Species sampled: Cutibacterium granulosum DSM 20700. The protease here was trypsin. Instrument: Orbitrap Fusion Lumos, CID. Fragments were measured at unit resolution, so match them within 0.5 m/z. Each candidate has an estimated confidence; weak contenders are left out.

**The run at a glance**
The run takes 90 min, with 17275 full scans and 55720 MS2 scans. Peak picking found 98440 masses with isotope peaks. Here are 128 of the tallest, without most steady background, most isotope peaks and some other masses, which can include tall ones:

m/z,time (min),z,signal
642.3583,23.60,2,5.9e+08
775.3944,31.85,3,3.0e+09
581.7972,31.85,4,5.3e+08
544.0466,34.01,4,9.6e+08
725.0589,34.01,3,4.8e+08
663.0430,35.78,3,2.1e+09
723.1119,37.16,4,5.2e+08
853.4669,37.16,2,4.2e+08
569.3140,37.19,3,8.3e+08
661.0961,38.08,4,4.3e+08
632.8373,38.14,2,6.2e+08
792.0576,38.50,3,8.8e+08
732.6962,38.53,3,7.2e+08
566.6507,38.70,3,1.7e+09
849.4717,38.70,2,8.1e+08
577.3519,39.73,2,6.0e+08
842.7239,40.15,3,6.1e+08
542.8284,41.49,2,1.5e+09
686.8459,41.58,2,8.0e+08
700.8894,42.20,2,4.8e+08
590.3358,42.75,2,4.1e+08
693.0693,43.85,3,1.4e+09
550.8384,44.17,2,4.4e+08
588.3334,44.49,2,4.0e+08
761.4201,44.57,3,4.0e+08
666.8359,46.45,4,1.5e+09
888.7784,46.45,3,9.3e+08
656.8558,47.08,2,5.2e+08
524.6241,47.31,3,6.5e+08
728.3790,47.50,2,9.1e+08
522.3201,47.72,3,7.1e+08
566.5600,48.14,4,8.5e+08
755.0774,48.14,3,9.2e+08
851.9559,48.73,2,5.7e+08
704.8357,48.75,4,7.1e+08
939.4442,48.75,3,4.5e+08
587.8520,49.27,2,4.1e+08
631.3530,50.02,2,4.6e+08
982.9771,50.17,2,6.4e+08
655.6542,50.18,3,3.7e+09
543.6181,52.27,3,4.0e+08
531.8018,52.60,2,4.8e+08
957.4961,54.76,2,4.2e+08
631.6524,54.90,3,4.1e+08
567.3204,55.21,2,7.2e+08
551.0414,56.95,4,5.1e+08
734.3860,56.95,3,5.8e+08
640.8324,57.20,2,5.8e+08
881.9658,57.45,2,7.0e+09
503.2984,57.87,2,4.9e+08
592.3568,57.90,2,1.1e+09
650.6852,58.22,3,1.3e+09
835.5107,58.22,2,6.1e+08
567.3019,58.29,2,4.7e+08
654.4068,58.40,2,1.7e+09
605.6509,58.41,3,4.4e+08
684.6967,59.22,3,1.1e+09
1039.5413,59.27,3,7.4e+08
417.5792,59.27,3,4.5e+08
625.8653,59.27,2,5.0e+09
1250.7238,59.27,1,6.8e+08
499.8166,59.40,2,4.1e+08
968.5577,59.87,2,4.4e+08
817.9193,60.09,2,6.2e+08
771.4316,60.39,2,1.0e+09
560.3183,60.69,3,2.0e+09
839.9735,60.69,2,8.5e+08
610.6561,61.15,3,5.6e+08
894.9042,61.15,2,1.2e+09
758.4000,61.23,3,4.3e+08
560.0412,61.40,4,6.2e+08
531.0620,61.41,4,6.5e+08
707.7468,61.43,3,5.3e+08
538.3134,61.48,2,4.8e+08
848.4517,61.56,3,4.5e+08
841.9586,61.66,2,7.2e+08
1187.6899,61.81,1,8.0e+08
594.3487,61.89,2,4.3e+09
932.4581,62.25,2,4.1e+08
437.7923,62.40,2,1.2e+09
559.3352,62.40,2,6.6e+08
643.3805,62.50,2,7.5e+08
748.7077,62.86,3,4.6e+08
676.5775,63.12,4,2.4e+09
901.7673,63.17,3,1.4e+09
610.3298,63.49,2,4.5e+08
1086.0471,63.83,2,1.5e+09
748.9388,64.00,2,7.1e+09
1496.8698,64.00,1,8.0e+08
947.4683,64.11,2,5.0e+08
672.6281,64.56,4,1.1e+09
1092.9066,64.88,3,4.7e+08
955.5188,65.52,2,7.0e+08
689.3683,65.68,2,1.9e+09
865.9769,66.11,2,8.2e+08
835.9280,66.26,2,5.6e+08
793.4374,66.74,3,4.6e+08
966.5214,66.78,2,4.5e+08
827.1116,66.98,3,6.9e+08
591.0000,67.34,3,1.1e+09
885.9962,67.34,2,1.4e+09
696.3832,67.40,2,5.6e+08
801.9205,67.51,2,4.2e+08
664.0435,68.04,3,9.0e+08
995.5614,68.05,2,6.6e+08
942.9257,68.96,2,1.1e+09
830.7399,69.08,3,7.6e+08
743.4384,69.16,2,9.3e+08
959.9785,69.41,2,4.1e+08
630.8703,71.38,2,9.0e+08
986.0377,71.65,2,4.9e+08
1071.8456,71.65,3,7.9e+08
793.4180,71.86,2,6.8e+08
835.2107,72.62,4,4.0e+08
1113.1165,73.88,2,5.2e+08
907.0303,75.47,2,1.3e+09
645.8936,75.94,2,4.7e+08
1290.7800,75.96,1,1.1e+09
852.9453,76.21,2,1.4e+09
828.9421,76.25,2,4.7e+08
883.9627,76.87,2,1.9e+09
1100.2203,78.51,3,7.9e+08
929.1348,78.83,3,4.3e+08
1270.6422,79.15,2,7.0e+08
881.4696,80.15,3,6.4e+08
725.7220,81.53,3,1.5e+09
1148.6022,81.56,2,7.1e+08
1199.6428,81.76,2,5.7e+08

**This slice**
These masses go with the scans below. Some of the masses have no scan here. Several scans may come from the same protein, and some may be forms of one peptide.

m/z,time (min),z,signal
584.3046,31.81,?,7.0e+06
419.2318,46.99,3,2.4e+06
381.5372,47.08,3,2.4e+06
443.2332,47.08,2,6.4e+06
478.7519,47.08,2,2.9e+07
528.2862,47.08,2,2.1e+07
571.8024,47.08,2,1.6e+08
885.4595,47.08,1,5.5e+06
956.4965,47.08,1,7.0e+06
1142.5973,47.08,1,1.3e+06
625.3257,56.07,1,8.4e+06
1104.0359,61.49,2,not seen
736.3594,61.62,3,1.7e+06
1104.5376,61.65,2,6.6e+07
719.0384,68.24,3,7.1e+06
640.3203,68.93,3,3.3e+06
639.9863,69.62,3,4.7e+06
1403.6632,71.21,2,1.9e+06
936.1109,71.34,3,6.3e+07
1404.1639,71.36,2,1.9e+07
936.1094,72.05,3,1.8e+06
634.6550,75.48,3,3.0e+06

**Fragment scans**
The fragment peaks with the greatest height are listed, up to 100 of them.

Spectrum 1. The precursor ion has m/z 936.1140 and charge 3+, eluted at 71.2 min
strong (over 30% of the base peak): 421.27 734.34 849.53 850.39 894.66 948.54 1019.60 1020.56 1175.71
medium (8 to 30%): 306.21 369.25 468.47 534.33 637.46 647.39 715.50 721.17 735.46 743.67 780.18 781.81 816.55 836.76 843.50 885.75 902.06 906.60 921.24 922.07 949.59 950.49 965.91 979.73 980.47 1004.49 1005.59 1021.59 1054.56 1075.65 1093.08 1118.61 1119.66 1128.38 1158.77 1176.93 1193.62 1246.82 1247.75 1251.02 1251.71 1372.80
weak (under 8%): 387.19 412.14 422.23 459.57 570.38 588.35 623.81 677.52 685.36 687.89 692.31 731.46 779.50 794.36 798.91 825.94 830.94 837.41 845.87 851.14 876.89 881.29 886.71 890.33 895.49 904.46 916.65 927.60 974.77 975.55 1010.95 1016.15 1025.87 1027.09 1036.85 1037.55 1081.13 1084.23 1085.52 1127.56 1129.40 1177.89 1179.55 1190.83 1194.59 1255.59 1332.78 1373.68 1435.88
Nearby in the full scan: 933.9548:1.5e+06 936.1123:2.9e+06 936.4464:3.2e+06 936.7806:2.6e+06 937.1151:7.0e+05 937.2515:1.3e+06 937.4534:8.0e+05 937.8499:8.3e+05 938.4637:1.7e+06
Match: GYDSDNPRVPGDVGMAGVAVDSILDMR (prob. 99%)
Protein: methylmalonyl-CoA mutase (H641_07687, U1GFN7)
Fragment ions: [(306.21, "y2"), (421.27, "y3"), (422.23, "y3 M+1"), (534.33, "y4"), (588.35, "y11^2"), (637.46, "b12^2"), (647.39, "y5"), (715.50, "b14^2"), (734.34, "y6"), (735.46, "y6 M+1"), (816.55, "b16^2"), (849.53, "y7"), (894.66, "b18^2"), (902.06, "y18^2"), (948.54, "y8"), (949.59, "y8 M+1"), (979.73, "b20^2"), (1004.49, "b9"), (1019.60, "y9"), (1020.56, "y9 M+1"), (1118.61, "y10"), (1175.71, "y11"), (1193.62, "b24^2"), (1246.82, "y12"), (1251.02, "b25^2"), (1255.59, "b12-H2O"), (1372.80, "b13"), (1373.68, "b13 M+1")]

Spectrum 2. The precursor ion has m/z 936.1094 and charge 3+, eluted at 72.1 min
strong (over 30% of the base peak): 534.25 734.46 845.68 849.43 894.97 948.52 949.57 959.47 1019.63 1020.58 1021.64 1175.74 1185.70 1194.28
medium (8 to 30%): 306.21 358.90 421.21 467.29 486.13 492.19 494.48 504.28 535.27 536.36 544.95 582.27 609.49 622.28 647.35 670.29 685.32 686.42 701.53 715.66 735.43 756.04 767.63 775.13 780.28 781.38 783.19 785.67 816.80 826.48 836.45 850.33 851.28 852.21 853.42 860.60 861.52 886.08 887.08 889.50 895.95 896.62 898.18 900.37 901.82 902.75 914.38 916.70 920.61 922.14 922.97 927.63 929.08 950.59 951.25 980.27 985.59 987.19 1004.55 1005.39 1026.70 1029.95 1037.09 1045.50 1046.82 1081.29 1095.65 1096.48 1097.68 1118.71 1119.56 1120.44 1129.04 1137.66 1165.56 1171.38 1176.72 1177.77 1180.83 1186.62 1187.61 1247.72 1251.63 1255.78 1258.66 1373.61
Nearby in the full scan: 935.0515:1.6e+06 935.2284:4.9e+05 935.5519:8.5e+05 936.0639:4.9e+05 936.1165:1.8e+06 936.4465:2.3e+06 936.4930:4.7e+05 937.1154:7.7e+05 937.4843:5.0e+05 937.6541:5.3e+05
The same precursor as scan 1. Recurring here: that scan's y4, y5, y6, y7, y8, y9, y10 and y11.
Match: GYDSDNPRVPGDVGMAGVAVDSILDMR (prob. 99%)
Protein: methylmalonyl-CoA mutase (H641_07687, U1GFN7)
Fragment ions: [(306.21, "y2"), (421.21, "y3"), (534.25, "y4"), (535.27, "y4 M+1"), (647.35, "y5"), (734.46, "y6"), (735.43, "y6 M+1"), (767.63, "y15^2"), (849.43, "y7"), (850.33, "y7 M+1"), (948.52, "y8"), (949.57, "y8 M+1"), (1004.55, "b9"), (1019.63, "y9"), (1020.58, "y20-H2O^2"), (1037.09, "b21^2"), (1118.71, "y10"), (1175.74, "y11"), (1176.72, "y11 M+1")]

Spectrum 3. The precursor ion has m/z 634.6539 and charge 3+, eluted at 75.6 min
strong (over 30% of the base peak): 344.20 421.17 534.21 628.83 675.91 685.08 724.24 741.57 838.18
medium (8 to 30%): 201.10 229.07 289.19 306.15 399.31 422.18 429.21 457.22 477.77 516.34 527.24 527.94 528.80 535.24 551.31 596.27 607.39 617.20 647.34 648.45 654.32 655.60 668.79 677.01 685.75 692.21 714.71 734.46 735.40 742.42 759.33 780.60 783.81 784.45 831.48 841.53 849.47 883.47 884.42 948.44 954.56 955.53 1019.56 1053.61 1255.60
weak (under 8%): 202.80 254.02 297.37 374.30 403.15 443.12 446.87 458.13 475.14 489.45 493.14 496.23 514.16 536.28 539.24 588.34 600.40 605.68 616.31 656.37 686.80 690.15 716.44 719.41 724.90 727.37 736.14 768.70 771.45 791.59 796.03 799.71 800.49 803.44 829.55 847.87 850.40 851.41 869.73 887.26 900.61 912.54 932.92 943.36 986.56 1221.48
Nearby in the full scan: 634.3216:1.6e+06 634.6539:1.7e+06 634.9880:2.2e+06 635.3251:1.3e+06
Relative to scan 2, this peptide measures about 904.37 Da lighter. Shared peaks include that scan's y2, y3, y4, y5, y6, y7, y8 and y9.
Match: VPGDVGMAGVAVDSILDMR (prob. 99%)
Protein: methylmalonyl-CoA mutase (H641_07687, U1GFN7)
Fragment ions: [(289.19, "y2-NH3"), (306.15, "y2"), (403.15, "y3-H2O"), (421.17, "y3"), (422.18, "y3 M+1"), (477.77, "b11^2"), (527.24, "b12^2"), (534.21, "y4"), (535.24, "y4 M+1"), (588.34, "y11^2"), (647.34, "y5"), (648.45, "y5 M+1"), (675.91, "b15-H2O^2"), (685.08, "b15^2"), (716.44, "y6-H2O"), (727.37, "b8"), (734.46, "y6"), (735.40, "y6 M+1"), (741.57, "b16^2"), (784.45, "b9"), (849.47, "y7"), (850.40, "y7 M+1"), (883.47, "b10"), (948.44, "y8"), (954.56, "b11"), (1019.56, "y9"), (1053.61, "b12"), (1255.60, "b14")]

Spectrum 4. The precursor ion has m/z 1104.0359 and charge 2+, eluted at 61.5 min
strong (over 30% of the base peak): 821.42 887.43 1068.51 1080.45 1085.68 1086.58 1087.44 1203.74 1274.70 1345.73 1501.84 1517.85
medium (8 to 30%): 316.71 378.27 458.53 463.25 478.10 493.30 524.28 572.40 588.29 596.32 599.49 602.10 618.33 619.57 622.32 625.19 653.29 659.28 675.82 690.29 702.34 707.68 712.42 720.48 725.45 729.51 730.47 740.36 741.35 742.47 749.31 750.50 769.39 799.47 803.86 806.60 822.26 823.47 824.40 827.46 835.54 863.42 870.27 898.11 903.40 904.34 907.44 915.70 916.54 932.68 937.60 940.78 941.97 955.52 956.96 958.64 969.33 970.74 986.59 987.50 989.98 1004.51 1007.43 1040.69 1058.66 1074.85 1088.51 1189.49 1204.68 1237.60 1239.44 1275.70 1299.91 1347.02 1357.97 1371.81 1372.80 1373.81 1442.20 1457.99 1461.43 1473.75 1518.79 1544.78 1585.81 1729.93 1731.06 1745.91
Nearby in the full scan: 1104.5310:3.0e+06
Match: FDSINLGDAAVPADAQEQFAK (prob. 99%)
Protein: methylmalonyl-CoA mutase (H641_07687, U1GFN7)
Fragment ions: [(463.25, "b4"), (493.30, "y4"), (622.32, "y5"), (690.29, "b6"), (729.51, "b7-H2O"), (750.50, "y6"), (821.42, "y7"), (822.26, "y7 M+1"), (986.59, "b10-H2O"), (1004.51, "b10"), (1007.43, "y9"), (1085.68, "b11-H2O"), (1086.58, "b11-NH3 or y10-H2O"), (1203.74, "y11"), (1204.68, "y11 M+1"), (1274.70, "y12"), (1275.70, "y12 M+1"), (1345.73, "y13"), (1517.85, "y15"), (1518.79, "y15 M+1"), (1585.81, "b16")]

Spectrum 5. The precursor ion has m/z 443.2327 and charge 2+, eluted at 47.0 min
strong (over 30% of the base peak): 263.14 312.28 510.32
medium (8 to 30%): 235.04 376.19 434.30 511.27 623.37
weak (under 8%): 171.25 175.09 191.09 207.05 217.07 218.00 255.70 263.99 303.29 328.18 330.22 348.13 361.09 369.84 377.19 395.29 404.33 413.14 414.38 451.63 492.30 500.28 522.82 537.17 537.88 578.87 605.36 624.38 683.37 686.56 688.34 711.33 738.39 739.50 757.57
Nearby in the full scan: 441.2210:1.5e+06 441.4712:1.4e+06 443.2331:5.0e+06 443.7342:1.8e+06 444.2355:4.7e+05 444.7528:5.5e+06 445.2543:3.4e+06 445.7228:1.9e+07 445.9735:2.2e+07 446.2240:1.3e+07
Match: FDLPTHR (prob. 99%)
Protein: methylmalonyl-CoA mutase (H641_07687, U1GFN7)
Fragment ions: [(175.09, "y1"), (235.04, "a2"), (255.70, "y4^2"), (263.14, "b2"), (303.29, "y5-H2O^2"), (312.28, "y2 or y5^2"), (348.13, "a3"), (369.84, "y6^2"), (376.19, "b3"), (377.19, "b3 M+1"), (413.14, "y3"), (434.30, "precursor-H2O^2"), (510.32, "y4"), (511.27, "y4 M+1"), (623.37, "y5"), (624.38, "y5 M+1"), (711.33, "b6"), (738.39, "y6"), (739.50, "y6 M+1")]

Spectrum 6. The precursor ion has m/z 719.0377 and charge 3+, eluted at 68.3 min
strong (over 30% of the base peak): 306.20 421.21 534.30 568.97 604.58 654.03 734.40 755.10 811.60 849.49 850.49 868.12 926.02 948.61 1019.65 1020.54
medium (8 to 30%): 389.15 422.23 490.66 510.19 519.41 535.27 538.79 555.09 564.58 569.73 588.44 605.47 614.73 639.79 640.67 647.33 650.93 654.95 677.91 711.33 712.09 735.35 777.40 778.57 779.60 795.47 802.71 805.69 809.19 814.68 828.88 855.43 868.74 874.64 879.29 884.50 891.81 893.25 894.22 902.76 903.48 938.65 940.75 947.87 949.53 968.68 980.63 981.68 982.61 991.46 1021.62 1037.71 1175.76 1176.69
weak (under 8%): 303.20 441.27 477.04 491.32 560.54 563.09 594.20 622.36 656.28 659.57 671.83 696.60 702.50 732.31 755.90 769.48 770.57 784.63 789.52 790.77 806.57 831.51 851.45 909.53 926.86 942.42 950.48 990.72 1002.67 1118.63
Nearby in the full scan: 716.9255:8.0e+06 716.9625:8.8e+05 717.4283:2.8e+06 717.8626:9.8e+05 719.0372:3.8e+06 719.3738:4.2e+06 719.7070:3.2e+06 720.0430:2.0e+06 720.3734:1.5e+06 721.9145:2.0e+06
Relative to scan 3, the neutral mass is about 253.15 Da heavier. Shared peaks include that scan's y3, y4, y5, y6, y7, y8, y9 and y11^2. Shifted by that mass, divided by the ion's charge: scan 3's b8 to 980.63 (b10 here), b11^2 to 604.58 (b13^2 here), b12^2 to 654.03 (b14^2 here), b15^2 to 811.60 (b17^2 here), b16^2 to 868.12 (b18^2 here).
Match: PRVPGDVGMAGVAVDSILDMR (prob. 99%)
Protein: methylmalonyl-CoA mutase (H641_07687, U1GFN7)
Fragment ions: [(306.20, "y2"), (421.21, "y3"), (422.23, "y3 M+1"), (519.41, "b11^2"), (534.30, "y4"), (535.27, "y4 M+1"), (568.97, "b12^2"), (588.44, "y11^2"), (604.58, "b13^2"), (622.36, "b6"), (647.33, "y5"), (654.03, "b14^2"), (702.50, "b15-H2O^2"), (711.33, "b15^2"), (734.40, "y6"), (735.35, "y6 M+1"), (755.10, "b16^2"), (778.57, "b8"), (811.60, "b17^2"), (831.51, "y7-H2O"), (849.49, "y7"), (850.49, "y7 M+1"), (868.12, "b18^2"), (909.53, "b9"), (948.61, "y8"), (949.53, "y8 M+1"), (980.63, "b10"), (981.68, "b10 M+1"), (1019.65, "y9"), (1020.54, "y9 M+1"), (1175.76, "y11"), (1176.69, "y11 M+1")]

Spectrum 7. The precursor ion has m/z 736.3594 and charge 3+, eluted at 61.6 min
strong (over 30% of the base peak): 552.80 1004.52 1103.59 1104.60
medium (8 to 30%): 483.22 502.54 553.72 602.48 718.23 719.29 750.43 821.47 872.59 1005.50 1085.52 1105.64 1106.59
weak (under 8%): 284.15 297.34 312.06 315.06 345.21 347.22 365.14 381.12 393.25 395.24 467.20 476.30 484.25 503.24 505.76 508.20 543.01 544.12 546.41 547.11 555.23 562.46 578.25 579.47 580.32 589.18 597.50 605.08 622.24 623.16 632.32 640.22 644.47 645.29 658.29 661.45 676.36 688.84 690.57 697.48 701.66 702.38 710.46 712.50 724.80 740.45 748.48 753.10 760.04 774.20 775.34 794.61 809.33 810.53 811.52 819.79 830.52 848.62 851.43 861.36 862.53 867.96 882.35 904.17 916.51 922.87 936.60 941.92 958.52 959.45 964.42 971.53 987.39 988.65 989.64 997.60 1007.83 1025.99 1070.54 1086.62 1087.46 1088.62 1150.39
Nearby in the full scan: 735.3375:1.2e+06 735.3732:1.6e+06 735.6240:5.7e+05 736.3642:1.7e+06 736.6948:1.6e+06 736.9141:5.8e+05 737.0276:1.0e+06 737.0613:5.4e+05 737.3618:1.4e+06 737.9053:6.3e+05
The same neutral mass as scan 4, at another charge and at about the same time. The peaks in common include that scan's b10, y6 and y7.
Match: FDSINLGDAAVPADAQEQFAK (prob. 99%)
Protein: methylmalonyl-CoA mutase (H641_07687, U1GFN7)
Fragment ions: [(602.48, "y11^2"), (750.43, "y6"), (821.47, "y7"), (862.53, "b8"), (1004.52, "b10"), (1005.50, "b10 M+1"), (1085.52, "b11-H2O"), (1086.62, "b11-H2O M+1"), (1103.59, "b11"), (1104.60, "y10"), (1105.64, "y10 M+1")]

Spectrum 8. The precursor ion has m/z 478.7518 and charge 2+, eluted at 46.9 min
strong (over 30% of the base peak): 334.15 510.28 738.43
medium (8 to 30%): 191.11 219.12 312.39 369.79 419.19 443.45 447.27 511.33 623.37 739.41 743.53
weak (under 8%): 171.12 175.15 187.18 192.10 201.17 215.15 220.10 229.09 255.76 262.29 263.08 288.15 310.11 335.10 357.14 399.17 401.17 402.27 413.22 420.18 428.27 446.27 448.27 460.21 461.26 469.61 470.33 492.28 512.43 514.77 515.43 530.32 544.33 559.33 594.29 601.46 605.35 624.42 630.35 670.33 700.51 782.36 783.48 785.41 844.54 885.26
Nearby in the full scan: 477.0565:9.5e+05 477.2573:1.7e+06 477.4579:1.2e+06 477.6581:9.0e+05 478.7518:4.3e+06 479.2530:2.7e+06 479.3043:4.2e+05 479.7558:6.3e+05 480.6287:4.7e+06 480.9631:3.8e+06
Relative to scan 5, the neutral mass is about 71.04 Da heavier. The two peak together, so the shorter may have broken off the longer in the ion source. The peaks in common include that scan's y1, y3, y4, y4^2, y5, y6 and y6^2. Shifted by that mass: that scan's b2 to 334.15 (b3 here), b3 to 447.27 (b4 here), b6 to 782.36 (b7 here).
Match: AFDLPTHR (prob. 99%)
Protein: methylmalonyl-CoA mutase (H641_07687, U1GFN7)
Fragment ions: [(175.15, "y1"), (191.11, "a2"), (219.12, "b2"), (255.76, "y4^2"), (312.39, "y5^2"), (334.15, "b3"), (369.79, "y6^2"), (413.22, "y3"), (419.19, "a4"), (443.45, "y7^2"), (447.27, "b4"), (448.27, "b4 M+1"), (510.28, "y4"), (511.33, "y4 M+1"), (544.33, "b5"), (623.37, "y5"), (624.42, "y5 M+1"), (738.43, "y6"), (739.41, "y6 M+1"), (782.36, "b7"), (783.48, "b7 M+1")]

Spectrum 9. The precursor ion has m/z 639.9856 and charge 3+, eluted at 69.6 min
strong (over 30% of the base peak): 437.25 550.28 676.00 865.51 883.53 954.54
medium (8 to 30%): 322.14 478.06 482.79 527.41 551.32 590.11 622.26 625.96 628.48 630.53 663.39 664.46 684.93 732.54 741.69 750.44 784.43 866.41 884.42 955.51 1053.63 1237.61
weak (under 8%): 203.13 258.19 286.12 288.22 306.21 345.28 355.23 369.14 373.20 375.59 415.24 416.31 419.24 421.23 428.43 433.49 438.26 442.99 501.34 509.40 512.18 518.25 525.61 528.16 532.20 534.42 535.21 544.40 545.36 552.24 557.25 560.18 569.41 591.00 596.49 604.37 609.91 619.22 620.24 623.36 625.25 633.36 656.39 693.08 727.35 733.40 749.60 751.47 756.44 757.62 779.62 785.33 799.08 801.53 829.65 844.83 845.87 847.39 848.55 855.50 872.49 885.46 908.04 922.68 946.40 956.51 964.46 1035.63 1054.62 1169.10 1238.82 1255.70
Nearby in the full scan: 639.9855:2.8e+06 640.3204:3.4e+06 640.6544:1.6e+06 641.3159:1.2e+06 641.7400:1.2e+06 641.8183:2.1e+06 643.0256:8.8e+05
Compared with scan 3, this peptide measures about 16.00 Da heavier. Recurring here: that scan's b10, b11, b11^2, b12, b12^2, b14, b15^2 and b16^2. Moved by the same mass: that scan's y2 to 322.14, y3 to 437.25, y4 to 550.28, y5 to 663.39, y6 to 750.44.
Match: VPGDVGMAGVAVDSILDM(ox)R (prob. 99%)
Protein: methylmalonyl-CoA mutase (H641_07687, U1GFN7)
Fragment ions: [(322.14, "y2"), (369.14, "b4"), (419.24, "y3-H2O"), (437.25, "y3"), (438.26, "y3 M+1"), (478.06, "b11^2"), (482.79, "y8^2"), (527.41, "b12^2"), (550.28, "y4"), (551.32, "y4 M+1"), (596.49, "y11^2"), (628.48, "b14^2"), (656.39, "b7"), (663.39, "y5"), (664.46, "y5 M+1"), (676.00, "b15-H2O^2"), (684.93, "b15^2"), (727.35, "b8"), (732.54, "b16-H2O^2 or y6-H2O"), (741.69, "b16^2"), (750.44, "y6"), (751.47, "y6 M+1"), (784.43, "b9"), (785.33, "b9 M+1"), (865.51, "y7"), (866.41, "y7 M+1"), (872.49, "b18^2"), (883.53, "b10"), (884.42, "b10 M+1"), (954.54, "b11"), (955.51, "b11 M+1"), (964.46, "y8"), (1053.63, "b12"), (1054.62, "b12 M+1"), (1237.61, "b14-H2O"), (1255.70, "b14")]

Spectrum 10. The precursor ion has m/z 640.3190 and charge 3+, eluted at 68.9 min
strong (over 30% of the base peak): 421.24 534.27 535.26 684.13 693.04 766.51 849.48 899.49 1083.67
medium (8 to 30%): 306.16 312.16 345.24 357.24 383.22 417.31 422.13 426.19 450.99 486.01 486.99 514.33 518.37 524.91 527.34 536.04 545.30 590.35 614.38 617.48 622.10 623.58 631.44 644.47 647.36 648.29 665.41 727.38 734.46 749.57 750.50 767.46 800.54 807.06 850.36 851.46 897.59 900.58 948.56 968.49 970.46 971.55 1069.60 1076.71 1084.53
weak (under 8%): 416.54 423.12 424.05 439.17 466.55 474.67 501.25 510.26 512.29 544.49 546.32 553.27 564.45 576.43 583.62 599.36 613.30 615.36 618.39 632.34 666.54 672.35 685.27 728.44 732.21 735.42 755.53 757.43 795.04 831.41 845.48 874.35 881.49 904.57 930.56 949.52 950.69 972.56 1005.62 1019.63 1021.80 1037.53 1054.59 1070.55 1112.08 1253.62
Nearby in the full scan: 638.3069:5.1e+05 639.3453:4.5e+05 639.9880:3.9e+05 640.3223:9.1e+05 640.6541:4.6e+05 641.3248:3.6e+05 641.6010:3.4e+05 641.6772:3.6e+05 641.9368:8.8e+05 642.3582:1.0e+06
Match: VPGDVGM(ox)AGVAVDSILDMR via the M+1 peak (prob. 95%)
Protein: methylmalonyl-CoA mutase (H641_07687, U1GFN7)
Fragment ions: [(306.16, "y2"), (421.24, "y3"), (422.13, "y3 M+1"), (486.01, "b11^2"), (510.26, "y9^2"), (534.27, "y4"), (535.26, "y4 M+1"), (647.36, "y5"), (672.35, "b7"), (684.13, "b15-H2O^2"), (693.04, "b15^2"), (734.46, "y6"), (735.42, "y6 M+1"), (749.57, "b16^2"), (766.51, "y15-H2O^2"), (800.54, "b9"), (807.06, "b17^2"), (831.41, "y7-H2O"), (849.48, "y7"), (850.36, "y7 M+1"), (881.49, "b10-H2O"), (899.49, "b10"), (900.58, "b10 M+1"), (930.56, "y8-H2O"), (948.56, "y8"), (949.52, "y8 M+1"), (970.46, "b11"), (1019.63, "y9"), (1069.60, "b12"), (1070.55, "b12 M+1"), (1253.62, "b14-H2O")]

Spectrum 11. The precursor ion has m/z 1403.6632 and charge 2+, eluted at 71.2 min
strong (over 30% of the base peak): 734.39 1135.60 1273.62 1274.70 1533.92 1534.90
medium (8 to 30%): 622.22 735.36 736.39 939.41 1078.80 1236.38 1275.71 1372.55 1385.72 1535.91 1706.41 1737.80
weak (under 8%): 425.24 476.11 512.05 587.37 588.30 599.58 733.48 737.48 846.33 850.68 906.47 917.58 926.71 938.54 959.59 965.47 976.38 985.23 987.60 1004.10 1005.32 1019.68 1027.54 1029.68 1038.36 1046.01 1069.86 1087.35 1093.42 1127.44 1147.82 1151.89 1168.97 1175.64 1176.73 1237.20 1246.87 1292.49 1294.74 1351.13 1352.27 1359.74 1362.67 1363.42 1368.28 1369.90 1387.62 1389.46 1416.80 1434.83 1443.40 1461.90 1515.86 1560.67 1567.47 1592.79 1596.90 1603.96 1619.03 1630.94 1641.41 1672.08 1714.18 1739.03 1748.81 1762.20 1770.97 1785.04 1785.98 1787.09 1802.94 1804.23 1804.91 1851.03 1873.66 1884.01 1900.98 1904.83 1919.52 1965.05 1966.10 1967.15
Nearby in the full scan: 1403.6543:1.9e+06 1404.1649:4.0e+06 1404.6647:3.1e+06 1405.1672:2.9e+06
Same neutral mass as scan 2, in a different charge state. Shared peaks include scan 2's y6, y9 and y11.
Match: GYDSDNPRVPGDVGMAGVAVDSILDMR (prob. 90%)
Protein: methylmalonyl-CoA mutase (H641_07687, U1GFN7)
Fragment ions: [(734.39, "y6"), (735.36, "y6 M+1"), (987.60, "b9-NH3"), (1019.68, "y9"), (1175.64, "y11"), (1176.73, "y11 M+1"), (1236.38, "y24^2"), (1246.87, "y12"), (1273.62, "b12"), (1274.70, "b12 M+1"), (1359.74, "y13-H2O"), (1372.55, "b13"), (1416.80, "y14-H2O"), (1434.83, "y14"), (1515.86, "y15-H2O"), (1533.92, "y15"), (1560.67, "b15"), (1630.94, "y16-H2O"), (1770.97, "b18-NH3"), (1785.04, "y18-H2O"), (1785.98, "y18-NH3"), (1787.09, "y18-NH3 M+1"), (1802.94, "y18"), (1884.01, "y19-H2O")]

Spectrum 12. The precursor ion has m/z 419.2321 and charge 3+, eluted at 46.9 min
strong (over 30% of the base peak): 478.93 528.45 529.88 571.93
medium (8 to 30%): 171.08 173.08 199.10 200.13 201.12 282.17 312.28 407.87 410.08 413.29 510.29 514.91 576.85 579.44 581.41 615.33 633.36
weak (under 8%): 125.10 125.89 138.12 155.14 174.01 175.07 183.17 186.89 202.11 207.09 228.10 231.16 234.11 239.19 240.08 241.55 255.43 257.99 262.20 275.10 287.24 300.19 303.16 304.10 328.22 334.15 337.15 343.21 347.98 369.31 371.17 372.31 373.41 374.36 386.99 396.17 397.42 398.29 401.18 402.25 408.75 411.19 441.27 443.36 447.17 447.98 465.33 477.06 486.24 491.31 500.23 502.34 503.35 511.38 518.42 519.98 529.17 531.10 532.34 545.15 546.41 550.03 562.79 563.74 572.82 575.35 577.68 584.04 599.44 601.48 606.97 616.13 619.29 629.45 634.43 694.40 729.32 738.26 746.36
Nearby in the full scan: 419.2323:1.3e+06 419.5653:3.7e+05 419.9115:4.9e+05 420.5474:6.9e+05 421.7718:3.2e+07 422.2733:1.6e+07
Against scan 8, this peptide measures about 299.19 Da heavier. Shared peaks include that scan's y3, y4 and y7^2. Shifted by that mass: scan 8's b3 to 633.36 (b6 here).
Match: LSVAFDLPTHR (prob. 99%)
Protein: methylmalonyl-CoA mutase (H641_07687, U1GFN7)
Fragment ions: [(173.08, "a2"), (201.12, "b2"), (282.17, "b3-H2O"), (300.19, "b3"), (312.28, "y2 or y5^2"), (371.17, "b4"), (413.29, "y3"), (443.36, "y7^2"), (478.93, "y8^2"), (510.29, "y4"), (511.38, "y4 M+1"), (528.45, "y9^2"), (571.93, "y10^2"), (615.33, "b6-H2O"), (633.36, "b6"), (634.43, "b6 M+1")]

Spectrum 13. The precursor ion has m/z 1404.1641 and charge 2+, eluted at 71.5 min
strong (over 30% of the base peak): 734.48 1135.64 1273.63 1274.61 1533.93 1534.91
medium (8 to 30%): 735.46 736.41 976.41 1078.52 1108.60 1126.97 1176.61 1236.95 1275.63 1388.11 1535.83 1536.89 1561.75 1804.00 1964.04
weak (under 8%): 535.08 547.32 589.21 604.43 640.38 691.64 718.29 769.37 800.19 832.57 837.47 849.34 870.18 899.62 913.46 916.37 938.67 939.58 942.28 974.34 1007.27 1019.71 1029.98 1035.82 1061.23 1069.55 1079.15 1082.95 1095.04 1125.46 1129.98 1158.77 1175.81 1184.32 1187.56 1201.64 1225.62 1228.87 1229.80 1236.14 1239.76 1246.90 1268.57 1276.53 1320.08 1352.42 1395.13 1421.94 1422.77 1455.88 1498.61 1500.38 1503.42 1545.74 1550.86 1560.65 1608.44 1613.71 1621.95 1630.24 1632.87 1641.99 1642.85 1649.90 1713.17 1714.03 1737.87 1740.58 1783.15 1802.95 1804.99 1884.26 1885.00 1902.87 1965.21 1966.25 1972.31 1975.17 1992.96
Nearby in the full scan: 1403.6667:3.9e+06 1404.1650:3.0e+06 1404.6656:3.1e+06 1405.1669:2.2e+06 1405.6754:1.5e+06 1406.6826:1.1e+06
Match: GYDSDN(deam)PRVPGDVGMAGVAVDSILDMR (prob. 30%); GYDSDNPRVPGDVGMAGVAVDSILDMR via the M+1 peak (prob. 30%)
Deamidation and a 13C precursor both add about 1 Da.
Protein: methylmalonyl-CoA mutase (H641_07687, U1GFN7), if the peptide is right
Fragment ions (first sequence): [(734.48, "y6"), (735.46, "y6 M+1"), (1019.71, "y9"), (1078.52, "y21^2"), (1135.64, "y22^2"), (1175.81, "y11"), (1236.95, "y24^2"), (1533.93, "y15"), (1534.91, "y15 M+1"), (1561.75, "b15"), (1632.87, "b16"), (1802.95, "y18"), (1885.00, "y19-NH3")]

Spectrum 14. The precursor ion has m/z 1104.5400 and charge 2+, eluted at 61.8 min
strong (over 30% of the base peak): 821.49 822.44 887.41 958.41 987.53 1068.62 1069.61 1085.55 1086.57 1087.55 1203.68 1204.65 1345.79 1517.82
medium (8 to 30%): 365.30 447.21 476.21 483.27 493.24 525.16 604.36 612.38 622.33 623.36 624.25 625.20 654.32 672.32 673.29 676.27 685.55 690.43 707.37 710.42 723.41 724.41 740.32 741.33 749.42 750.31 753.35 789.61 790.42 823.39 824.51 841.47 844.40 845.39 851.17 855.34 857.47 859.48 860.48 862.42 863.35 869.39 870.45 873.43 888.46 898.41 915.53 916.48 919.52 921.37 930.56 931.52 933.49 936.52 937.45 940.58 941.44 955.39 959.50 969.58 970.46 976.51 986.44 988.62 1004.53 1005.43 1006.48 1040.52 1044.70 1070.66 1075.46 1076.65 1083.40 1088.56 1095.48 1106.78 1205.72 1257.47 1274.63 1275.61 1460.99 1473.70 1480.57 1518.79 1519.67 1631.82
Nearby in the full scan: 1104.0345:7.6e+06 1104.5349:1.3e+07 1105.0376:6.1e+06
Match: FDSINLGDAAVPADAQEQFAK via the M+1 peak (prob. 98%)
Protein: methylmalonyl-CoA mutase (H641_07687, U1GFN7)
Fragment ions: [(365.30, "y3"), (493.24, "y4"), (604.36, "y5-H2O"), (622.33, "y5"), (672.32, "b6-H2O"), (690.43, "b6"), (821.49, "y7"), (822.44, "y7 M+1"), (844.40, "b8-H2O"), (845.39, "b8-NH3"), (862.42, "b8"), (863.35, "b8 M+1"), (915.53, "b9-H2O"), (916.48, "b9-NH3"), (919.52, "y8-NH3"), (933.49, "b9"), (936.52, "y8"), (937.45, "y8 M+1"), (986.44, "b10-H2O"), (987.53, "b10-NH3"), (988.62, "b10-NH3 M+1"), (1004.53, "b10"), (1085.55, "b11-H2O"), (1086.57, "b11-NH3 or y10-H2O"), (1203.68, "y11"), (1204.65, "y11 M+1"), (1274.63, "y12"), (1345.79, "y13"), (1517.82, "y15"), (1518.79, "y15 M+1")]

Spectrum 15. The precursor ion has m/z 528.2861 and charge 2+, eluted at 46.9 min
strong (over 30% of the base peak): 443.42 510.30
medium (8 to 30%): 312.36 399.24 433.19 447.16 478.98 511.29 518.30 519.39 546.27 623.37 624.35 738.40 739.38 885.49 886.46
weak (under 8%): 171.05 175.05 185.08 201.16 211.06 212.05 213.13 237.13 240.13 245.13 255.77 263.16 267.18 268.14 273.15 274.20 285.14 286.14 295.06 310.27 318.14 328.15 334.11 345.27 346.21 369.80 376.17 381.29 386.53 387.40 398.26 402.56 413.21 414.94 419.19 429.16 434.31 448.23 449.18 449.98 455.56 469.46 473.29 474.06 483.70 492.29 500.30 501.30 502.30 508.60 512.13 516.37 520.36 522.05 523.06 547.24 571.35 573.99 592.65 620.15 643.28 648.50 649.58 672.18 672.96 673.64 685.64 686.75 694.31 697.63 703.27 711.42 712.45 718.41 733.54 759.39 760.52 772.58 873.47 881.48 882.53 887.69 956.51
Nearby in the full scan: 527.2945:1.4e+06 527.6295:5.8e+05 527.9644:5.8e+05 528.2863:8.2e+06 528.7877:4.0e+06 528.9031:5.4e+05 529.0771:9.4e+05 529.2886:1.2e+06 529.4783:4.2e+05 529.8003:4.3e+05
Relative to scan 8, this peptide measures about 99.07 Da heavier. The two peak together, so the shorter may have broken off the longer in the ion source. Recurring here: that scan's y1, y3, y4, y5, y6, y6^2 and y7^2. Shifted by that mass: that scan's b2 to 318.14 (b3 here), b3 to 433.19 (b4 here), b4 to 546.27 (b5 here), b7 to 881.48 (b8 here).
Match: VAFDLPTHR (prob. 99%)
Protein: methylmalonyl-CoA mutase (H641_07687, U1GFN7)
Fragment ions: [(171.05, "b2"), (175.05, "y1"), (312.36, "y5^2 or y2"), (318.14, "b3"), (369.80, "y6^2"), (413.21, "y3"), (433.19, "b4"), (434.31, "b4 M+1"), (443.42, "y7^2"), (478.98, "y8^2"), (492.29, "y4-H2O"), (510.30, "y4"), (511.29, "y4 M+1"), (518.30, "a5"), (519.39, "precursor-H2O^2"), (546.27, "b5"), (547.24, "b5 M+1"), (623.37, "y5"), (624.35, "y5 M+1"), (738.40, "y6"), (739.38, "y6 M+1"), (881.48, "b8"), (882.53, "b8 M+1"), (885.49, "y7"), (886.46, "y7 M+1")]

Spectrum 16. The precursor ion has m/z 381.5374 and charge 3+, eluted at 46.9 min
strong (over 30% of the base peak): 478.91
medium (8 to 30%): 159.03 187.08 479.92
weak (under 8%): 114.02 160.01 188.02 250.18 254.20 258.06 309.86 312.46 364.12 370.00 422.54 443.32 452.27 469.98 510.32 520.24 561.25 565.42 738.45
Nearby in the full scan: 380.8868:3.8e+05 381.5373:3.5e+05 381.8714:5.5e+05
Compared with scan 15, the neutral mass is about 87.03 Da heavier. The two peak together, so the shorter may have broken off the longer in the ion source. Shared peaks include scan 15's y4, y6, y6^2, y7^2 and y8^2. Shifted by that mass: that scan's b2 to 258.06 (b3 here), b4 to 520.24 (b5 here).
Match: SVAFDLPTHR (prob. 99%)
Protein: methylmalonyl-CoA mutase (H641_07687, U1GFN7)
Fragment ions: [(159.03, "a2"), (187.08, "b2"), (258.06, "b3"), (312.46, "y5^2"), (370.00, "y6^2"), (443.32, "y7^2"), (469.98, "y8-H2O^2"), (478.91, "y8^2"), (510.32, "y4"), (520.24, "b5"), (738.45, "y6")]

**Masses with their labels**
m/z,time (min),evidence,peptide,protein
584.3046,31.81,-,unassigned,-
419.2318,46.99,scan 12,LSVAFDLPTHR,methylmalonyl-CoA mutase (U1GFN7)
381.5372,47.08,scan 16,SVAFDLPTHR,methylmalonyl-CoA mutase (U1GFN7)
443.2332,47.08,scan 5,FDLPTHR,methylmalonyl-CoA mutase (U1GFN7)
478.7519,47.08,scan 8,AFDLPTHR,methylmalonyl-CoA mutase (U1GFN7)
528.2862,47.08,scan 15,VAFDLPTHR,methylmalonyl-CoA mutase (U1GFN7)
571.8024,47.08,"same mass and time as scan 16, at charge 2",SVAFDLPTHR,methylmalonyl-CoA mutase (U1GFN7)
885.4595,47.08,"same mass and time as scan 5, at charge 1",FDLPTHR,methylmalonyl-CoA mutase (U1GFN7)
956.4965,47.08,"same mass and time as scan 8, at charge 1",AFDLPTHR,methylmalonyl-CoA mutase (U1GFN7)
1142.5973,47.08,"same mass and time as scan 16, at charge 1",SVAFDLPTHR,methylmalonyl-CoA mutase (U1GFN7)
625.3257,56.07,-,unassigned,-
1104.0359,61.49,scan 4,FDSINLGDAAVPADAQEQFAK,methylmalonyl-CoA mutase (U1GFN7)
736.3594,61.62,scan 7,FDSINLGDAAVPADAQEQFAK,methylmalonyl-CoA mutase (U1GFN7)
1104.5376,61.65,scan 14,FDSINLGDAAVPADAQEQFAK via the M+1 peak,methylmalonyl-CoA mutase (U1GFN7)
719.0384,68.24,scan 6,PRVPGDVGMAGVAVDSILDMR,methylmalonyl-CoA mutase (U1GFN7)
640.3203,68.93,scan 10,VPGDVGM(ox)AGVAVDSILDMR via the M+1 peak,methylmalonyl-CoA mutase (U1GFN7)
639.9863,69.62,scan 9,VPGDVGMAGVAVDSILDM(ox)R,methylmalonyl-CoA mutase (U1GFN7)
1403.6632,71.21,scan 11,GYDSDNPRVPGDVGMAGVAVDSILDMR,methylmalonyl-CoA mutase (U1GFN7)
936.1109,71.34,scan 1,GYDSDNPRVPGDVGMAGVAVDSILDMR,methylmalonyl-CoA mutase (U1GFN7)
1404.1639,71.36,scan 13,GYDSDN(deam)PRVPGDVGMAGVAVDSILDMR (only a guess),"methylmalonyl-CoA mutase (U1GFN7), if the peptide is right"
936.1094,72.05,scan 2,GYDSDNPRVPGDVGMAGVAVDSILDMR,methylmalonyl-CoA mutase (U1GFN7)
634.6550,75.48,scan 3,VPGDVGMAGVAVDSILDMR,methylmalonyl-CoA mutase (U1GFN7)

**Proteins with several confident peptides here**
- Scans 1, 2, 3, 4, 5, 6, 7, 8, 9, 10, 11, 12, 14, 15 and 16: 9 peptides of methylmalonyl-CoA mutase (H641_07687, U1GFN7). These scans cover residues 7-27 and 113-150 of its 729 residues. Scan 13 may belong here too.